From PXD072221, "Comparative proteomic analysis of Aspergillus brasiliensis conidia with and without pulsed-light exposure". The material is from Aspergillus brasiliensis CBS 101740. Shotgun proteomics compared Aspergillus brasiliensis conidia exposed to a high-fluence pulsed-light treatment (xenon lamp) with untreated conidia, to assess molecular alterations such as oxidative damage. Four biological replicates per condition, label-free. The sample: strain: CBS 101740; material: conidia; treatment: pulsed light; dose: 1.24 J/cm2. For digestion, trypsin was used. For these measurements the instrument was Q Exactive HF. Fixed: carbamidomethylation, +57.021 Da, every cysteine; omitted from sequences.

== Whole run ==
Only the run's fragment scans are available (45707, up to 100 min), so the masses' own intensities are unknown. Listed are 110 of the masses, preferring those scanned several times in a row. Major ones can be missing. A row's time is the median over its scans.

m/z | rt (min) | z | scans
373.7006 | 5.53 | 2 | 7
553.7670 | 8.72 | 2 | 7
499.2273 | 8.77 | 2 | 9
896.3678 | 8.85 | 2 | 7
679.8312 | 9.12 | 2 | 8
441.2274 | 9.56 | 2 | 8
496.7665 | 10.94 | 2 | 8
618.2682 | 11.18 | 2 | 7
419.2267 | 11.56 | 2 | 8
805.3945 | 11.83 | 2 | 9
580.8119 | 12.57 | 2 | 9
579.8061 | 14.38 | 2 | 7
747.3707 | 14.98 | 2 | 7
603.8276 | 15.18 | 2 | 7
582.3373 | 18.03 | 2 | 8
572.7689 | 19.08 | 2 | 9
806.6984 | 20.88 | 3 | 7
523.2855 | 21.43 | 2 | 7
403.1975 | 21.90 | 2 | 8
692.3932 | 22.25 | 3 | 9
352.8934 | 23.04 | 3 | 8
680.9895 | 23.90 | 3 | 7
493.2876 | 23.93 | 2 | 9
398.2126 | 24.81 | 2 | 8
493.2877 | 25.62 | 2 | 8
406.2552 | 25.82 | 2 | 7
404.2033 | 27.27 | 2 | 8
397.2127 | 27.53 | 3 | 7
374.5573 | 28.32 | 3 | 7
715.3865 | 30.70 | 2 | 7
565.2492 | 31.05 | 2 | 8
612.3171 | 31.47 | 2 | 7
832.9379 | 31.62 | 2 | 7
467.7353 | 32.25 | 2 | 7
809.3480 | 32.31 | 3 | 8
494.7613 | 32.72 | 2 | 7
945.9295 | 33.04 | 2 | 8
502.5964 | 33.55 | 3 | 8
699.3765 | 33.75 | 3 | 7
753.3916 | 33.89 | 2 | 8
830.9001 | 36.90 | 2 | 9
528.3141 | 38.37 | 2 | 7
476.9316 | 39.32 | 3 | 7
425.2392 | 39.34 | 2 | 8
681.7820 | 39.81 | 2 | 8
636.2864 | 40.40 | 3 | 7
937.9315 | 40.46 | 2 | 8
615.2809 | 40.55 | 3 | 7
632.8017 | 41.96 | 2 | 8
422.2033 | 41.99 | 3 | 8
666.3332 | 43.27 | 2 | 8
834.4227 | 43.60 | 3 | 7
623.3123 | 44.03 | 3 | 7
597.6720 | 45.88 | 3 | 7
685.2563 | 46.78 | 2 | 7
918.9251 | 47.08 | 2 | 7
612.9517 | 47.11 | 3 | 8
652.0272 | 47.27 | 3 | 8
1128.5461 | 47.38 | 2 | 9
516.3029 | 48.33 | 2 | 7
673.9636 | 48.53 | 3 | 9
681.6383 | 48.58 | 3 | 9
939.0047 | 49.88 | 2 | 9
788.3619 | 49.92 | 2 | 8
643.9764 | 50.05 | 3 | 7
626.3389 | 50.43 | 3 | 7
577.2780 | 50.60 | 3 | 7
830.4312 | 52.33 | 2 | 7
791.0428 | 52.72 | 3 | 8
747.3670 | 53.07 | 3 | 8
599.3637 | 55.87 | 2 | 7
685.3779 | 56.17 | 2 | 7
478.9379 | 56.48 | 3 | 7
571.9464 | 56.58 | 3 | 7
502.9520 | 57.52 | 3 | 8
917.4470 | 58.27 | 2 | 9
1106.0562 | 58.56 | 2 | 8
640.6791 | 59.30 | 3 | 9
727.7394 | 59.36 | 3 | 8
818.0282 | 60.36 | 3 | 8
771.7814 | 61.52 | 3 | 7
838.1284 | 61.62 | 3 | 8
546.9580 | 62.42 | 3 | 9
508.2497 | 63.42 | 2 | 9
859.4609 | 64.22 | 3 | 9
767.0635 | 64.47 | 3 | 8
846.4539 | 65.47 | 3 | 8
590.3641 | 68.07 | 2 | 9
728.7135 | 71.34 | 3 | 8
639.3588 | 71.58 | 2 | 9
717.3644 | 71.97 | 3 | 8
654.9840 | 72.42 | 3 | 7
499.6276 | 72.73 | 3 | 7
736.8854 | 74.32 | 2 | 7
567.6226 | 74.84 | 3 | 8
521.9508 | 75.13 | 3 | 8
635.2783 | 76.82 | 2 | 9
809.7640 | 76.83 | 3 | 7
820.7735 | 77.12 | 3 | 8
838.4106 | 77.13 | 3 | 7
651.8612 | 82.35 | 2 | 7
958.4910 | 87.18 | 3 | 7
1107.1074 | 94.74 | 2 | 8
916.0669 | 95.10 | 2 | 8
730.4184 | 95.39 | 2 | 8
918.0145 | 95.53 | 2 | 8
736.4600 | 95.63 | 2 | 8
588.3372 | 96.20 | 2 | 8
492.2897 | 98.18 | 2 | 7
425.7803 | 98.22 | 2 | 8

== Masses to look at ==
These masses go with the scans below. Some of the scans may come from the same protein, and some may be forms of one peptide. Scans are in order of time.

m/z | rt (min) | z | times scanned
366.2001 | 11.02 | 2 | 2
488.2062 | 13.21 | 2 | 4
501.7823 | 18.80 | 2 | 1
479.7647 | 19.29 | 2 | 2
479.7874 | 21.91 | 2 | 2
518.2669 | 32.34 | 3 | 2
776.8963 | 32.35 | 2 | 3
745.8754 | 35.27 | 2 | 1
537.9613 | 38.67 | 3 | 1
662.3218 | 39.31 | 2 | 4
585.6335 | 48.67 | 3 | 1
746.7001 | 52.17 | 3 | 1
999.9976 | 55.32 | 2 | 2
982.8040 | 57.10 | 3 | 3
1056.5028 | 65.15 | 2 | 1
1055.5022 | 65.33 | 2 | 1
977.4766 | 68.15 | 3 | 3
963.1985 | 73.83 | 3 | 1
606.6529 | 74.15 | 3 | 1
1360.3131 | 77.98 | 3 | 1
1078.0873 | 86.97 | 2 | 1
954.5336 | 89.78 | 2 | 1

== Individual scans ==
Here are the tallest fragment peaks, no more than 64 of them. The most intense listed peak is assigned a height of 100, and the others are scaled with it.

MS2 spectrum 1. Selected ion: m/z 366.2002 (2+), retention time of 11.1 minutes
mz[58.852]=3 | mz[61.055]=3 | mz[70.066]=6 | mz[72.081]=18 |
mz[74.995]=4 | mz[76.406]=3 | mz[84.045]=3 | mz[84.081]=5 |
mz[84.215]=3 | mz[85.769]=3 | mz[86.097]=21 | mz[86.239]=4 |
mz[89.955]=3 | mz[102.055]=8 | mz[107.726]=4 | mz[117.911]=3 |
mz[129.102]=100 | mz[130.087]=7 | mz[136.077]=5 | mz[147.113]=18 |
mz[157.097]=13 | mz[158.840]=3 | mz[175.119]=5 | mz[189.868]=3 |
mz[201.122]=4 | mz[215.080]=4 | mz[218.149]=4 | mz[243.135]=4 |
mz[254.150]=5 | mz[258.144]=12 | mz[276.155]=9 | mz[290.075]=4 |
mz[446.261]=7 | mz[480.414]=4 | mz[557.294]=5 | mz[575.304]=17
Shortlist:
1) GVEGIEK (70%)
From: Nephrocystin 3-like N-terminal domain-containing protein (ASPBRDRAFT_211648, A0A1L9U3L0), if the peptide is right
Interpreted peaks:
- y1 +K, 147.113
- y2 +E, 276.155
- y4 +GI, 446.261
- y5 +E, 575.304
- b2 +GV, 157.097
- y1-NH3, 130.087
- y5-H2O, 557.294
- a2, 129.102
- a3, 258.144
- IE internal, 243.135
- Imm-V, 72.081
- Imm-E-H2O, 84.045
- Imm-K-NH3, 84.081
- Imm-L/I, 86.097
- Imm-E, 102.055

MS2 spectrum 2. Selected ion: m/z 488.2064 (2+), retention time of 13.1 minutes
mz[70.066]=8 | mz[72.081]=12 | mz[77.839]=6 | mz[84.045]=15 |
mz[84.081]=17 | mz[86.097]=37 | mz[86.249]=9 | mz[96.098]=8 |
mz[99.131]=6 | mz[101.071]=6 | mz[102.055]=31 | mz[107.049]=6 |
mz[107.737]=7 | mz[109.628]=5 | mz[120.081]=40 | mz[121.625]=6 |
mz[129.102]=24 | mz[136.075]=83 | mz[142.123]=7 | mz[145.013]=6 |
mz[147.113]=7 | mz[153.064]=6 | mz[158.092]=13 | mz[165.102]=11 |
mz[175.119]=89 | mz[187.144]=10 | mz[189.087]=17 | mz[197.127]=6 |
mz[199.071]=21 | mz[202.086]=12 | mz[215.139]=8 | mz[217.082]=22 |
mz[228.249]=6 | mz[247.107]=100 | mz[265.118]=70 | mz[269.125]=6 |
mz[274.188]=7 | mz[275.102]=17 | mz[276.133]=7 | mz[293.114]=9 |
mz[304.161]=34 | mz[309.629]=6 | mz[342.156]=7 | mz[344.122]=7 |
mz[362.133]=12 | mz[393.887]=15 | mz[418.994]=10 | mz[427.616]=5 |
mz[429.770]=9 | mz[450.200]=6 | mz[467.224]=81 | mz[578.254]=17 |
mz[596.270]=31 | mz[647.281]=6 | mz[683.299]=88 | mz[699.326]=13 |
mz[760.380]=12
Shortlist:
1) EYSEYER (85%)
From: Nephrocystin 3-like N-terminal domain-containing protein (ASPBRDRAFT_211648, A0A1L9U3L0)
Interpreted peaks:
- y1 +R, 175.119
- y2 +E, 304.161
- y3 +Y, 467.224
- y4 +E, 596.270
- y5 +S, 683.299
- y5²⁺, 342.156
- b2 +EY, 293.114
- y1-NH3, 158.092
- y3-NH3, 450.200
- y4-H2O, 578.254
- b2-H2O, 275.102
- b3-H2O, 362.133
- a1, 102.055
- a2, 265.118
- SE-CO internal, 189.087
- SE-H2O internal, 199.071
- SE internal, 217.082
- Imm-E-H2O, 84.045
- Imm-Y, 136.075

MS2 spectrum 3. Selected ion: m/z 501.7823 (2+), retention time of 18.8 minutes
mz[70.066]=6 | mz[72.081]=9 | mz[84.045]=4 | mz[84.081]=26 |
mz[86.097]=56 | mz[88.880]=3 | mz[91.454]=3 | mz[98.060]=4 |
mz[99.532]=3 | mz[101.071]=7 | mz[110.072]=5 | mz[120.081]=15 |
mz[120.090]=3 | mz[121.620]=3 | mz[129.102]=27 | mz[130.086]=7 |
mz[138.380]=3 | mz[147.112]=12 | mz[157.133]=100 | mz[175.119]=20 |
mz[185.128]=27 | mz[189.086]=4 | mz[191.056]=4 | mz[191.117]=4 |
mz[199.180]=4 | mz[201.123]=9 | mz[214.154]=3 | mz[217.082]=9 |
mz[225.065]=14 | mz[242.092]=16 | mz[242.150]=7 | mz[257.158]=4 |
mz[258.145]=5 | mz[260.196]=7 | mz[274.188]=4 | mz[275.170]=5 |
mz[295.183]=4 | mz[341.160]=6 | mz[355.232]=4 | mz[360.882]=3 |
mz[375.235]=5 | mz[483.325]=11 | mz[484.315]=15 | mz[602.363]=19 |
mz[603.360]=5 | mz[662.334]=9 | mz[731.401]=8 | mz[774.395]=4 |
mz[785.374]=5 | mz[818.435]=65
Shortlist:
1) AISEVQTVR (99%)
From: Eukaryotic translation initiation factor 2 subunit gamma (ASPBRDRAFT_66284, A0A1L9UHY7)
Interpreted peaks:
- y1 +R, 175.119
- y2 +V, 274.188
- y3 +T, 375.235
- y5 +VQ, 602.363
- y6 +E, 731.401
- y7 +S, 818.435
- b2 +AI, 185.128
- y2-NH3, 257.158
- a2, 157.133
- SE-CO internal, 189.086
- IS internal, 201.123
- SE internal, 217.082
- Imm-V, 72.081
- Imm-E-H2O, 84.045
- Imm-L/I, 86.097
- Imm-Q, 101.071

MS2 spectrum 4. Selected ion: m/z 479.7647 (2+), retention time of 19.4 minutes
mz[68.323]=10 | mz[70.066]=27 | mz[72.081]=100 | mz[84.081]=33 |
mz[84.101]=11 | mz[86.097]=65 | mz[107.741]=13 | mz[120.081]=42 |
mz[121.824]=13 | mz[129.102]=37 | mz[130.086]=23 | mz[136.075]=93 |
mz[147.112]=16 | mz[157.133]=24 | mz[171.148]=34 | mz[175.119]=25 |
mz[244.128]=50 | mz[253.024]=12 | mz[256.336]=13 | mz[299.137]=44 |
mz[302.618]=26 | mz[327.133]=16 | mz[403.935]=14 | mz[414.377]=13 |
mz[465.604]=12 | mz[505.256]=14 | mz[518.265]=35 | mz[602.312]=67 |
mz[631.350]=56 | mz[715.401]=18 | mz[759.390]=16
Shortlist:
1) SGVLPGETAK (90%)
From: Actin cytoskeleton-regulatory complex protein END3 (ASPBRDRAFT_193607, A0A1L9UTR0)
Interpreted peaks:
- y1 +K, 147.112
- y5, 505.256
- y6 +P, 602.312
- y7 +L, 715.401
- b3 +SGV, 244.128
- y1-H2O, 129.102
- y1-NH3, 130.086
- Imm-P, 70.066
- Imm-V, 72.081
- Imm-K-NH3, 84.081
- Imm-L/I, 86.097

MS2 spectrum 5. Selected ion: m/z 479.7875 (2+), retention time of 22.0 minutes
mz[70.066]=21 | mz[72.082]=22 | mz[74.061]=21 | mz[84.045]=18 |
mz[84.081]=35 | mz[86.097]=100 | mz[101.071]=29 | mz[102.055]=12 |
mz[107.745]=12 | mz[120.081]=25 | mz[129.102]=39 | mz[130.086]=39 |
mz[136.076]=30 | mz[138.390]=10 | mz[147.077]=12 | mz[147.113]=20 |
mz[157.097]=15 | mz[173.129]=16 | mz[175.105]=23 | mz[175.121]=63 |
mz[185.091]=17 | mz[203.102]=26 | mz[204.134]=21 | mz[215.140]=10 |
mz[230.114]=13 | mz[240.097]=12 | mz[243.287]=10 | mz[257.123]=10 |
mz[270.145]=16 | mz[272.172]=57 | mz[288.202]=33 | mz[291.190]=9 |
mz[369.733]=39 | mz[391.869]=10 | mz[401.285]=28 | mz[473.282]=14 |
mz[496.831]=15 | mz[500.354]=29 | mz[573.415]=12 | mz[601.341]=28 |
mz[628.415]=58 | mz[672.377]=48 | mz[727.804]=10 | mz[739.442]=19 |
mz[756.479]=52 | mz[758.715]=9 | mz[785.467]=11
Shortlist:
1) TTQQVLIR (99%)
From: D-xylose reductase [NAD(P)H] (ASPBRDRAFT_78137, A0A1L9U8C0)
Interpreted peaks:
- y1 +R, 175.121
- y2 +I, 288.202
- y3 +L, 401.285
- y4 +V, 500.354
- y5 +Q, 628.415
- y6 +Q, 756.479
- b2 +TT, 203.102
- y6-NH3, 739.442
- b2-H2O, 185.091
- a1, 74.061
- a2, 175.105
- TQ internal, 230.114
- QQ internal, 257.123
- Imm-V, 72.082
- Imm-Q-NH3, 84.045
- Imm-L/I, 86.097
- Imm-Q, 101.071

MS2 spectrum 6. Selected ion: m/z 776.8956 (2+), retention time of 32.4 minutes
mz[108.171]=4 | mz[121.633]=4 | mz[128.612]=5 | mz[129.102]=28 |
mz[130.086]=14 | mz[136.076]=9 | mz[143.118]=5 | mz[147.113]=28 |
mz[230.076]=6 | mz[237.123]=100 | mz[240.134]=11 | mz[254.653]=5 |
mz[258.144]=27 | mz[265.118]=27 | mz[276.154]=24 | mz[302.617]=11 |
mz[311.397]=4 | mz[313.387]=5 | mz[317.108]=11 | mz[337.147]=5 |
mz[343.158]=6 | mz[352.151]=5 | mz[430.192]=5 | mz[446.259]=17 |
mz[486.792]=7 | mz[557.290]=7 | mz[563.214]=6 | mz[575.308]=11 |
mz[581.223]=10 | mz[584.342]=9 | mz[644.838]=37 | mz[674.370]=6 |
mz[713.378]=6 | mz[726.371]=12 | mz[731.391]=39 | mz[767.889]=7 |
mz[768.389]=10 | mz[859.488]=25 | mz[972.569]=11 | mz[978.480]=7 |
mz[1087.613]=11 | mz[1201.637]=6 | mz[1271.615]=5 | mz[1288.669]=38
Shortlist:
1) TYSNDLKGVEGIEK (99%)
From: Nephrocystin 3-like N-terminal domain-containing protein (ASPBRDRAFT_211648, A0A1L9U3L0)
Interpreted peaks:
- y1 +K, 147.113
- y2 +E, 276.154
- y4 +GI, 446.259
- y5 +E, 575.308
- y6 +V, 674.370
- y7 +G, 731.391
- y8 +K, 859.488
- y9 +L, 972.569
- y9²⁺, 486.792
- y11 +ND, 1201.637
- y12 +S, 1288.669
- y12²⁺, 644.838
- y13²⁺ +Y, 726.371
- b2 +TY, 265.118
- b3 +S, 352.151
- b5 +ND, 581.223
- b9, 978.480
- y1-H2O, 129.102
- y1-NH3, 130.086
- y2-H2O, 258.144
- y5-H2O, 557.290
- y7-H2O, 713.378
- b5-H2O, 563.214
- a2, 237.123
- p-H2O²⁺, 767.889
- p-NH3²⁺, 768.389
- ND internal, 230.076
- SND internal, 317.108
- NDL internal, 343.158
- SNDL internal, 430.192
- Imm-Y, 136.076

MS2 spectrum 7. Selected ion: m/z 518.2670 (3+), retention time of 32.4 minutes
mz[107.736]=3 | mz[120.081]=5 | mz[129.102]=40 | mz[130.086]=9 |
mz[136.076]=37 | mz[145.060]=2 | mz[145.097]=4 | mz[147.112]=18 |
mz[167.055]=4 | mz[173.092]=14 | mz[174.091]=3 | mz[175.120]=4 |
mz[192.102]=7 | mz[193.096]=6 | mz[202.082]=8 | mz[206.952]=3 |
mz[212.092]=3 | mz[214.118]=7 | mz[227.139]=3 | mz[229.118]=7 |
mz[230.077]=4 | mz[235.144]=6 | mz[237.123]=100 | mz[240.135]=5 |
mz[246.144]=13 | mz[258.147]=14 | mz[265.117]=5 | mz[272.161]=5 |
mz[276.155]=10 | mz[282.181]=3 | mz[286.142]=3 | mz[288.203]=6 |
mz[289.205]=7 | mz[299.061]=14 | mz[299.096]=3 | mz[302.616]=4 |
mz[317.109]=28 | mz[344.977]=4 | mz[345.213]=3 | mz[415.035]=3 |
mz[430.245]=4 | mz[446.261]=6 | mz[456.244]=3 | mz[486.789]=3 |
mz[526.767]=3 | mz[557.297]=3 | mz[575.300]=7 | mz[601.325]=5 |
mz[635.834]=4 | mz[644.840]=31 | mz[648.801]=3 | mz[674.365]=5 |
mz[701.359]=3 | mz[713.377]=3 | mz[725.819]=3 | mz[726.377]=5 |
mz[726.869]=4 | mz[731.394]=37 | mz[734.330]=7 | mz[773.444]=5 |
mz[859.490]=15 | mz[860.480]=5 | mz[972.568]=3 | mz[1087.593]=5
Same neutral mass as scan 6, at another charge and at about the same time. Recurring here: scan 6's y5, y6, y7, y8, y9, y9²⁺, y12²⁺ and y13²⁺.
Shortlist:
1) TYSNDLKGVEGIEK (99%)
From: Nephrocystin 3-like N-terminal domain-containing protein (ASPBRDRAFT_211648, A0A1L9U3L0)
Interpreted peaks:
- y1 +K, 147.112
- y2 +E, 276.155
- y4 +GI, 446.261
- y5 +E, 575.300
- y6 +V, 674.365
- y7 +G, 731.394
- y8 +K, 859.490
- y8²⁺, 430.245
- y9 +L, 972.568
- y9²⁺, 486.789
- y10 +D, 1087.593
- y11²⁺ +N, 601.325
- y12²⁺ +S, 644.840
- y13²⁺ +Y, 726.377
- b2 +TY, 265.117
- y1-H2O, 129.102
- y1-NH3, 130.086
- y2-H2O, 258.147
- y5-H2O, 557.297
- y7-H2O, 713.377
- y12-H2O²⁺, 635.834
- a2, 237.123
- SN internal, 202.082
- DL internal, 229.118
- ND internal, 230.077
- GVE internal, 286.142
- SND-H2O internal, 299.096
- SND internal, 317.109
- Imm-Y, 136.076

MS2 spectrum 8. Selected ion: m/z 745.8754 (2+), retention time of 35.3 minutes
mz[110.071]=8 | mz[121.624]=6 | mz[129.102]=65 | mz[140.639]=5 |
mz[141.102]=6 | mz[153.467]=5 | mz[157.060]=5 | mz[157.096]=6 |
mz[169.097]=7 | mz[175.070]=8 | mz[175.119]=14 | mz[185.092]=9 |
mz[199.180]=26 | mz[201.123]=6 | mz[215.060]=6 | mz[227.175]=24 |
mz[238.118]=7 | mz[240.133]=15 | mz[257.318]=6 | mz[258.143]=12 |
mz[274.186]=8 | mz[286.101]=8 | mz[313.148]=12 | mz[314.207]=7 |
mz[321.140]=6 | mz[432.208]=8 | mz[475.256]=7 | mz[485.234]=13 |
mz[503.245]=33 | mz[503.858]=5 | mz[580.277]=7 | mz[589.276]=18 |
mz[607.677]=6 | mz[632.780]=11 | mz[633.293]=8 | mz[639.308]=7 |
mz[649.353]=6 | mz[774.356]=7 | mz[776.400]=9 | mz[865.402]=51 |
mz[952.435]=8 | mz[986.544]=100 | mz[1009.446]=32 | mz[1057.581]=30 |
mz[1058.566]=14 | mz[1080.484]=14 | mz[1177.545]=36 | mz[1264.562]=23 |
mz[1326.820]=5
Shortlist:
1) ILSPAGSPEATYER (99%)
From: D-xylose reductase [NAD(P)H] (ASPBRDRAFT_78137, A0A1L9U8C0)
Interpreted peaks:
- y1 +R, 175.119
- y5, 639.308
- y7 +PE, 865.402
- y8 +S, 952.435
- y9 +G, 1009.446
- y10 +A, 1080.484
- y11 +P, 1177.545
- y11²⁺, 589.276
- b2 +IL, 227.175
- b3 +S, 314.207
- y11-H2O²⁺, 580.277
- a2, 199.180
- SPAG internal, 313.148
Likely interfering peptide: SSEKAPLSCLVAAR/2 at m/z 744.90, with b2 175.070, b4 432.208, b5 503.245, y9 986.544, y10 1057.581

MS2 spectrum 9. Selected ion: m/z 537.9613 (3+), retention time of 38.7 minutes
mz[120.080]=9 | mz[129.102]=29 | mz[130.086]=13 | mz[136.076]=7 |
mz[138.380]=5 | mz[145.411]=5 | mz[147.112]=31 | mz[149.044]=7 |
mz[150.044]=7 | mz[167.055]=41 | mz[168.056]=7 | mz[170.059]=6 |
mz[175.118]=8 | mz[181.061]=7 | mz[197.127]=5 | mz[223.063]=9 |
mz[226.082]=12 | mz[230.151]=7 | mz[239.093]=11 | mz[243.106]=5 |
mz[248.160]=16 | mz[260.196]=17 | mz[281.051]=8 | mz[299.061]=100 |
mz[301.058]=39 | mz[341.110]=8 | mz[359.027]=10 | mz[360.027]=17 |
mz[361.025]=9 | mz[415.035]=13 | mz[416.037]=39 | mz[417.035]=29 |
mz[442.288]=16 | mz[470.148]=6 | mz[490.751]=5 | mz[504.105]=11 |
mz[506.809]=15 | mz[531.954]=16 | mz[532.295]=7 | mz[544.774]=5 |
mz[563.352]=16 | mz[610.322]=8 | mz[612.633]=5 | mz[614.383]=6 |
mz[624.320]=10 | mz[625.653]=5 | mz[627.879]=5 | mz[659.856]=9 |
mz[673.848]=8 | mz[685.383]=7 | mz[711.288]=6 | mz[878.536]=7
Shortlist:
1) QNDEIEIRPGLVTK (99%)
From: Eukaryotic translation initiation factor 2 subunit gamma (ASPBRDRAFT_66284, A0A1L9UHY7)
Interpreted peaks:
- y1 +K, 147.112
- y2 +T, 248.160
- y6, 614.383
- y8²⁺ +IR, 442.288
- y9²⁺ +E, 506.809
- y10²⁺ +I, 563.352
- y11²⁺ +E, 627.879
- y12²⁺ +D, 685.383
- b2 +QN, 243.106
- y1-H2O, 129.102
- y1-NH3, 130.086
- y2-H2O, 230.151
- b2-NH3, 226.082
- b3-NH3, 341.110
- b4-NH3, 470.148
- b6-H2O, 711.288
- b11-H2O²⁺, 624.320
- b12-H2O²⁺, 673.848
- p-H2O³⁺, 531.954

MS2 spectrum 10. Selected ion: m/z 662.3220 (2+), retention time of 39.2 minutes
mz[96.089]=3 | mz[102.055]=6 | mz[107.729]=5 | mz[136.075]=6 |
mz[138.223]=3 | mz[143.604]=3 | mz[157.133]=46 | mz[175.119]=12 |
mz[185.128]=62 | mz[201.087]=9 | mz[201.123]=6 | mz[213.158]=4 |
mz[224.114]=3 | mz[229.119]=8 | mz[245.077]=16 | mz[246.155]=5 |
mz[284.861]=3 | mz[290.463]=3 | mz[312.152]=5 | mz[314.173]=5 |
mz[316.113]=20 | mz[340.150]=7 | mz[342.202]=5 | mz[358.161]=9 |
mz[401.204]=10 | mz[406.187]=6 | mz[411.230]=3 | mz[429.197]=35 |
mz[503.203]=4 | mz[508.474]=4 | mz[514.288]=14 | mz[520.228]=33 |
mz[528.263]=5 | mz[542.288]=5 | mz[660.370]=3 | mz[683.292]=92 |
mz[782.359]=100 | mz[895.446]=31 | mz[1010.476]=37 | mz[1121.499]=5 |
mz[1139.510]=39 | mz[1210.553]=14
Shortlist:
1) LAEDIVYNCAR (99%)
From: Nephrocystin 3-like N-terminal domain-containing protein (ASPBRDRAFT_211648, A0A1L9U3L0)
Interpreted peaks:
- y1 +R, 175.119
- y2 +A, 246.155
- y3 +C, 406.187
- y4 +N, 520.228
- y5 +Y, 683.292
- y6 +V, 782.359
- y7 +I, 895.446
- y8 +D, 1010.476
- y9 +E, 1139.510
- y10 +A, 1210.553
- b2 +LA, 185.128
- b3 +E, 314.173
- b4 +D, 429.197
- b5 +I, 542.288
- y4-NH3, 503.203
- y9-H2O, 1121.499
- a2, 157.133
- a4, 401.204
- a5, 514.288
- AE internal, 201.087
- DI-CO internal, 201.123
- IV internal, 213.158
- DI internal, 229.119
- ED internal, 245.077
- AED internal, 316.113
- EDI-H2O internal, 340.150
- EDI internal, 358.161
- Imm-E, 102.055
- Imm-Y, 136.075

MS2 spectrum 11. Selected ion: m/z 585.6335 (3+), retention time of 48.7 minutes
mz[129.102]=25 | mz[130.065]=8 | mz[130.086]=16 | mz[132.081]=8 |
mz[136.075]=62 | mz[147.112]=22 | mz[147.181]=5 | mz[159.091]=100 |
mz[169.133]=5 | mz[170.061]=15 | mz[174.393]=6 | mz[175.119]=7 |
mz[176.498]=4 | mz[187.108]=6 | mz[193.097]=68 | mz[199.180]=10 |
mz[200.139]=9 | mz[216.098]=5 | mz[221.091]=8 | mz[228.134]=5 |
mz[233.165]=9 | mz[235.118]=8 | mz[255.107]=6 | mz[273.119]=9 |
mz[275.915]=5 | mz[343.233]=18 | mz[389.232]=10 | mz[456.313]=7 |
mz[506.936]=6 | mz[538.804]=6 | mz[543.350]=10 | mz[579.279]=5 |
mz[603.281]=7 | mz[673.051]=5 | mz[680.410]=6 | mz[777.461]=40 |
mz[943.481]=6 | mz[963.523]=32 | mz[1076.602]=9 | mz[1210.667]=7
Shortlist:
1) GYWGTNLGEPHSLPVK (99%)
From: Small ribosomal subunit protein uS5 (ASPBRDRAFT_137768, A0A1L9U4B5)
Interpreted peaks:
- y1 +K, 147.112
- y3 +PV, 343.233
- y4 +L, 456.313
- y5 +S, 543.350
- y6 +H, 680.410
- y7 +P, 777.461
- y7²⁺, 389.232
- y9 +GE, 963.523
- y10 +L, 1076.602
- y10²⁺, 538.804
- b2 +GY, 221.091
- y1-H2O, 129.102
- y1-NH3, 130.086
- a2, 193.097
- NL-CO internal, 200.139
- TN internal, 216.098
- NL internal, 228.134
- PH internal, 235.118
- GTN-H2O internal, 255.107
- GTN internal, 273.119
- Imm-Y, 136.075
- Imm-W, 159.091

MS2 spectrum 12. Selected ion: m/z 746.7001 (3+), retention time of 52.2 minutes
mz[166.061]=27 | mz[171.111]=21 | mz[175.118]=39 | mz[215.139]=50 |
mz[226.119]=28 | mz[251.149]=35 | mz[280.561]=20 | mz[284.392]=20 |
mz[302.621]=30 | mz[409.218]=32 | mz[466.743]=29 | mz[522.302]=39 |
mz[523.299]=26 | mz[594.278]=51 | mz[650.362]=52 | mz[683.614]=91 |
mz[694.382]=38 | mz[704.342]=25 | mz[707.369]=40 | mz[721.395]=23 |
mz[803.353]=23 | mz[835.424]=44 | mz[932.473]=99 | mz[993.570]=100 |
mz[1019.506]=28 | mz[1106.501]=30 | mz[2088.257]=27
Shortlist:
1) KTFDPDTDSVLSPGALTSGSSR (90%)
From: Peptidase S59 domain-containing protein (ASPBRDRAFT_178904, A0A1L9UH29)
Interpreted peaks:
- y1 +R, 175.118
- y6, 594.278
- y7 +L, 707.369
- y9 +GA, 835.424
- y10 +P, 932.473
- y10²⁺, 466.743
- y11 +S, 1019.506
- b10, 1106.501
- y9-H2O²⁺, 409.218
- PGA internal, 226.119

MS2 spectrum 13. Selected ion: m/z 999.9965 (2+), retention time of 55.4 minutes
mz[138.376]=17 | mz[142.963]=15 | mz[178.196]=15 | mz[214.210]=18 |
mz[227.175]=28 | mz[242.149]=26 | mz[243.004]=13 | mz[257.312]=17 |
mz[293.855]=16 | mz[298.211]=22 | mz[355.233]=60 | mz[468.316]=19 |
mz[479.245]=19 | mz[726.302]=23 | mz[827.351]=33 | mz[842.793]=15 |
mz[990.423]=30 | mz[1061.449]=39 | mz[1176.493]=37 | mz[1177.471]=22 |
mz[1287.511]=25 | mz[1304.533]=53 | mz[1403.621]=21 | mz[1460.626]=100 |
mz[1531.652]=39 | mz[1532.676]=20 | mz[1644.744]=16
Shortlist:
1) LLQLAGVQDAYTCSSGSTK (99%)
From: Small ribosomal subunit protein uS5 (ASPBRDRAFT_137768, A0A1L9U4B5)
Interpreted peaks:
- y5, 479.245
- y7 +CS, 726.302
- y8 +T, 827.351
- y9 +Y, 990.423
- y10 +A, 1061.449
- y11 +D, 1176.493
- y12 +Q, 1304.533
- y13 +V, 1403.621
- y14 +G, 1460.626
- y15 +A, 1531.652
- y16 +L, 1644.744
- b2 +LL, 227.175
- b3 +Q, 355.233
- b4 +L, 468.316
- y12-NH3, 1287.511
- LQ internal, 242.149

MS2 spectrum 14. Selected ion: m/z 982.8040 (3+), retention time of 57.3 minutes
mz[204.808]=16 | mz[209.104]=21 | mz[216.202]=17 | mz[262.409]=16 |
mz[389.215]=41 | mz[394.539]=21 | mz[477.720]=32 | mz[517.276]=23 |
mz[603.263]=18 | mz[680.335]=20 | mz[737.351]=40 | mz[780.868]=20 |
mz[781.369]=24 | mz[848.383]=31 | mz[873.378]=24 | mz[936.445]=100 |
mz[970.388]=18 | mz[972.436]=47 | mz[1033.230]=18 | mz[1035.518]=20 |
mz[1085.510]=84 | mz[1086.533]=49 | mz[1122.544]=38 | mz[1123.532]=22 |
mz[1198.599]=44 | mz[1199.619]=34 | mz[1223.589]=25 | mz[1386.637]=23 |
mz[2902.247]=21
Shortlist:
1) HASTVEM[Oxidation]TVLLSQM[Oxidation]YTSVAQGYQNQK (99%)
From: Nephrocystin 3-like N-terminal domain-containing protein (ASPBRDRAFT_211648, A0A1L9U3L0)
Interpreted peaks:
- y3 +NQK, 389.215
- y4 +Q, 517.276
- y5 +Y, 680.335
- y6 +G, 737.351
- y8 +AQ, 936.445
- y9 +V, 1035.518
- y10 +S, 1122.544
- y11 +T, 1223.589
- y12 +Y, 1386.637
- b2 +HA, 209.104
- b8, 873.378
- b9 +V, 972.436
- b10 +L, 1085.510
- b11 +L, 1198.599
- b14²⁺ +SQM[Oxidation], 780.868
- y7-NH3, 848.383
- b9-H2O²⁺, 477.720
- b14²⁺ isotope, 781.369

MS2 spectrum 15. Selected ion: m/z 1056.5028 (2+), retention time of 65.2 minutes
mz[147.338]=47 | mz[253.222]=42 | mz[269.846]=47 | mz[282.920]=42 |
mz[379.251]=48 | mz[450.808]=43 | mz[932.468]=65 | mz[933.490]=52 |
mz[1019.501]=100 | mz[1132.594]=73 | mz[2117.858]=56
Shortlist:
1) TFDPDTDSVLSPGALTSGSSR at M+2 (60%)
From: Peptidase S59 domain-containing protein (ASPBRDRAFT_178904, A0A1L9UH29), if the peptide is right
Interpreted peaks:
- y10, 932.468
- y11 +S, 1019.501
- y12 +L, 1132.594

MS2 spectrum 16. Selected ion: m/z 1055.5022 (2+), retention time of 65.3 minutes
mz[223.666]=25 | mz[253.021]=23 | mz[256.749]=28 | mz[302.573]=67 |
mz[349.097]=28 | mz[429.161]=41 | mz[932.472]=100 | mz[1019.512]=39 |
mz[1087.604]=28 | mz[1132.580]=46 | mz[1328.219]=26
Shortlist:
1) TFDPDTDSVLSPGALTSGSSR (60%)
From: Peptidase S59 domain-containing protein (ASPBRDRAFT_178904, A0A1L9UH29), if the peptide is right
Interpreted peaks:
- y10, 932.472
- y11 +S, 1019.512
- y12 +L, 1132.580
- DPDT internal, 429.161

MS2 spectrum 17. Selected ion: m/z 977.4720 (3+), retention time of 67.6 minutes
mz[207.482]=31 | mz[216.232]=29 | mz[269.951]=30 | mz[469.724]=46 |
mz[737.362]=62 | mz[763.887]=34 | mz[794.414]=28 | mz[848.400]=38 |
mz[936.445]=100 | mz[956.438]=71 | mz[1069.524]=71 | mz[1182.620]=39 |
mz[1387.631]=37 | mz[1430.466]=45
Against scan 14, the neutral mass is about 16.00 Da lighter. Shared peaks include scan 14's y6 and y8. Shifted by that mass: scan 14's b9 to 956.438, b10 to 1069.524, b11 to 1182.620.
Shortlist:
1) HASTVEMTVLLSQM[Oxidation]YTSVAQGYQNQK (60%)
From: Nephrocystin 3-like N-terminal domain-containing protein (ASPBRDRAFT_211648, A0A1L9U3L0), if the peptide is right
Interpreted peaks:
- y6, 737.362
- y8 +AQ, 936.445
- b9, 956.438
- b10 +L, 1069.524
- b11 +L, 1182.620
- y7-NH3, 848.400
- b9-H2O²⁺, 469.724

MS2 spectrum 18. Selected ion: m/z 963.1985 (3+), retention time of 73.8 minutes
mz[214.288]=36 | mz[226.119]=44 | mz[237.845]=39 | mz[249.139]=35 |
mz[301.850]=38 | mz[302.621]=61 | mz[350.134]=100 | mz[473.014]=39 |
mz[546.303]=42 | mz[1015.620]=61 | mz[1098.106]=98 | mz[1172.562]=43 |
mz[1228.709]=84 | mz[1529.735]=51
Shortlist:
1) SFDVNKPGAEIEELKGGVAGGSILTGVLK at M+2 (60%)
From: Eukaryotic translation initiation factor 2 subunit gamma (ASPBRDRAFT_66284, A0A1L9UHY7), if the peptide is right
Interpreted peaks:
- y11, 1015.620
- y14 +GGV, 1228.709
- y23²⁺, 1098.106
- b3 +SFD, 350.134
- b14, 1529.735
- PGA internal, 226.119

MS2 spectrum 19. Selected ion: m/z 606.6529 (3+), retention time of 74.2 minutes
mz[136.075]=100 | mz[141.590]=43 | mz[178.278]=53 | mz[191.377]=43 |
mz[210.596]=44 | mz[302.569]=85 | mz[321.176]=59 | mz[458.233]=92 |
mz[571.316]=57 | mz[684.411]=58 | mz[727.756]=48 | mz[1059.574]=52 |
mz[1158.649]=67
Shortlist:
1) IGGPDGYVDLFLIHSSK (90%)
From: D-xylose reductase [NAD(P)H] (ASPBRDRAFT_78137, A0A1L9U8C0)
Interpreted peaks:
- y3 +SSK, 321.176
- y4 +H, 458.233
- y5 +I, 571.316
- y6 +L, 684.411
- y9 +DLF, 1059.574
- y10 +V, 1158.649
- Imm-Y, 136.075

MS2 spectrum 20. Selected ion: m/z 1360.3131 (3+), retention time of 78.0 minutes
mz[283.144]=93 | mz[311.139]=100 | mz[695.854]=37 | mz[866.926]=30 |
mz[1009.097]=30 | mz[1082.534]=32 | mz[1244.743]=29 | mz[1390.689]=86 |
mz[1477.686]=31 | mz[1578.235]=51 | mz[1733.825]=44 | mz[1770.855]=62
Shortlist:
1) YFIDPTSVSASEM[Oxidation]EAGVISGLSSPASSPGVGAEEEGKYVR at M+2 (60%)
From: Nephrocystin 3-like N-terminal domain-containing protein (ASPBRDRAFT_211648, A0A1L9U3L0), if the peptide is right
Interpreted peaks:
- y13, 1390.689
- y13²⁺, 695.854
- y17²⁺, 866.926
- y22²⁺, 1082.534
- b2 +YF, 311.139
- a2, 283.144

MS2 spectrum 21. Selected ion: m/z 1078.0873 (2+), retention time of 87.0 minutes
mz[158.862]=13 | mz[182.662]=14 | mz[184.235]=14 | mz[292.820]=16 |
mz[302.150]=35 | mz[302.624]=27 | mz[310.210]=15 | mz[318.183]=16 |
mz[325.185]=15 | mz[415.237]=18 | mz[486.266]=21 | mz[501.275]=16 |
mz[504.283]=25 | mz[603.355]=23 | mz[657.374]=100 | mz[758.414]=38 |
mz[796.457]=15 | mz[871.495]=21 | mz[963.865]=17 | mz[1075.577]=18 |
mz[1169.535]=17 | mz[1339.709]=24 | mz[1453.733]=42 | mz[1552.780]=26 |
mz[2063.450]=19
Shortlist:
1) ATFLAVVNTYGFLTPNLWK (90%)
From: Small ribosomal subunit protein uS5 (ASPBRDRAFT_137768, A0A1L9U4B5)
Interpreted peaks:
- y5, 657.374
- y6 +T, 758.414
- y7 +L, 871.495
- y9 +GF, 1075.577
- y11 +TY, 1339.709
- y12 +N, 1453.733
- b5, 504.283
- b6 +V, 603.355
- b3-H2O, 302.150
- b4-H2O, 415.237
- b5-H2O, 486.266
- GFL internal, 318.183
- PNL internal, 325.185

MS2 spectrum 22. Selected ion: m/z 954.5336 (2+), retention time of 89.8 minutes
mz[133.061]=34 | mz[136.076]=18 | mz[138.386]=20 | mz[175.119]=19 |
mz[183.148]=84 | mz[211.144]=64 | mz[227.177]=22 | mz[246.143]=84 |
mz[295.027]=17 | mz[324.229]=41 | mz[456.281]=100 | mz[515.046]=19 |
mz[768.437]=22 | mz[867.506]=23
Shortlist:
1) LIGWANIVAGNTLEPILN (90%)
From: Eukaryotic translation initiation factor 2 subunit gamma (ASPBRDRAFT_66284, A0A1L9UHY7)
Interpreted peaks:
- y1 +N, 133.061
- y2 +L, 246.143
- y4 +PI, 456.281
- b2 +LI, 227.177
- b7, 768.437
- b8 +V, 867.506
- PI-CO internal, 183.148
- PI internal, 211.144
- PIL internal, 324.229

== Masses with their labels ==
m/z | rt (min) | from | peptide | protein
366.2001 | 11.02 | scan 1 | GVEGIEK (uncertain) | Nephrocystin 3-like N-terminal domain-containing protein (A0A1L9U3L0), if the peptide is right
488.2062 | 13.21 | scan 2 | EYSEYER | Nephrocystin 3-like N-terminal domain-containing protein (A0A1L9U3L0)
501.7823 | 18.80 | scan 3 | AISEVQTVR | Eukaryotic translation initiation factor 2 subunit gamma (A0A1L9UHY7)
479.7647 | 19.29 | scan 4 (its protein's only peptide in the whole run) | SGVLPGETAK | Actin cytoskeleton-regulatory complex protein END3 (A0A1L9UTR0) (rests on one peptide)
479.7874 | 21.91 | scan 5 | TTQQVLIR | D-xylose reductase [NAD(P)H] (A0A1L9U8C0)
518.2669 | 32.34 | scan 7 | TYSNDLKGVEGIEK | Nephrocystin 3-like N-terminal domain-containing protein (A0A1L9U3L0)
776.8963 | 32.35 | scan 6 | TYSNDLKGVEGIEK | Nephrocystin 3-like N-terminal domain-containing protein (A0A1L9U3L0)
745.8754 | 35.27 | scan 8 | ILSPAGSPEATYER | D-xylose reductase [NAD(P)H] (A0A1L9U8C0)
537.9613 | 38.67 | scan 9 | QNDEIEIRPGLVTK | Eukaryotic translation initiation factor 2 subunit gamma (A0A1L9UHY7)
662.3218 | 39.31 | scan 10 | LAEDIVYNCAR | Nephrocystin 3-like N-terminal domain-containing protein (A0A1L9U3L0)
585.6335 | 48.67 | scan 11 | GYWGTNLGEPHSLPVK | Small ribosomal subunit protein uS5 (A0A1L9U4B5)
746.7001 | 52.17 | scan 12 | KTFDPDTDSVLSPGALTSGSSR | Peptidase S59 domain-containing protein (A0A1L9UH29)
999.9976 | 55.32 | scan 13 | LLQLAGVQDAYTCSSGSTK | Small ribosomal subunit protein uS5 (A0A1L9U4B5)
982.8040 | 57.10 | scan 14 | HASTVEM[Oxidation]TVLLSQM[Oxidation]YTSVAQGYQNQK | Nephrocystin 3-like N-terminal domain-containing protein (A0A1L9U3L0)
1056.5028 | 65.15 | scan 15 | TFDPDTDSVLSPGALTSGSSR at M+2 (uncertain) | Peptidase S59 domain-containing protein (A0A1L9UH29), if the peptide is right
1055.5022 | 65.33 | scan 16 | TFDPDTDSVLSPGALTSGSSR (uncertain) | Peptidase S59 domain-containing protein (A0A1L9UH29), if the peptide is right
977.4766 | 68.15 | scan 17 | HASTVEMTVLLSQM[Oxidation]YTSVAQGYQNQK (uncertain) | Nephrocystin 3-like N-terminal domain-containing protein (A0A1L9U3L0), if the peptide is right
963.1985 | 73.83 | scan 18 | SFDVNKPGAEIEELKGGVAGGSILTGVLK at M+2 (uncertain) | Eukaryotic translation initiation factor 2 subunit gamma (A0A1L9UHY7), if the peptide is right
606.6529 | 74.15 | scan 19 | IGGPDGYVDLFLIHSSK | D-xylose reductase [NAD(P)H] (A0A1L9U8C0)
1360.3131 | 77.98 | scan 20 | YFIDPTSVSASEM[Oxidation]EAGVISGLSSPASSPGVGAEEEGKYVR at M+2 (uncertain) | Nephrocystin 3-like N-terminal domain-containing protein (A0A1L9U3L0), if the peptide is right
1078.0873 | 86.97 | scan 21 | ATFLAVVNTYGFLTPNLWK | Small ribosomal subunit protein uS5 (A0A1L9U4B5)
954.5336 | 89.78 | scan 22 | LIGWANIVAGNTLEPILN | Eukaryotic translation initiation factor 2 subunit gamma (A0A1L9UHY7)

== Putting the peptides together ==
- Scans 2, 6, 7, 10 and 14: 4 peptides of Nephrocystin 3-like N-terminal domain-containing protein (ASPBRDRAFT_211648, A0A1L9U3L0). These scans cover residues 1873-1883, 1889-1914, 1995-2001 and 2009-2022 of its 2059 residues. Scans 1, 17 and 20 may belong here too.
- Scans 3, 9 and 22: 3 peptides of Eukaryotic translation initiation factor 2 subunit gamma (ASPBRDRAFT_66284, A0A1L9UHY7). These scans cover residues 104-112, 334-347 and 496-513 of its 513 residues. Scan 18 may belong here too.
- Scans 5, 8 and 19: 3 peptides of D-xylose reductase [NAD(P)H] (ASPBRDRAFT_78137, A0A1L9U8C0). These scans cover residues 82-95, 103-119 and 220-227 of its 283 residues.
- Scans 11, 13 and 21: 3 peptides of Small ribosomal subunit protein uS5 (ASPBRDRAFT_137768, A0A1L9U4B5). These scans cover residues 148-163, 193-211 and 219-237 of its 259 residues.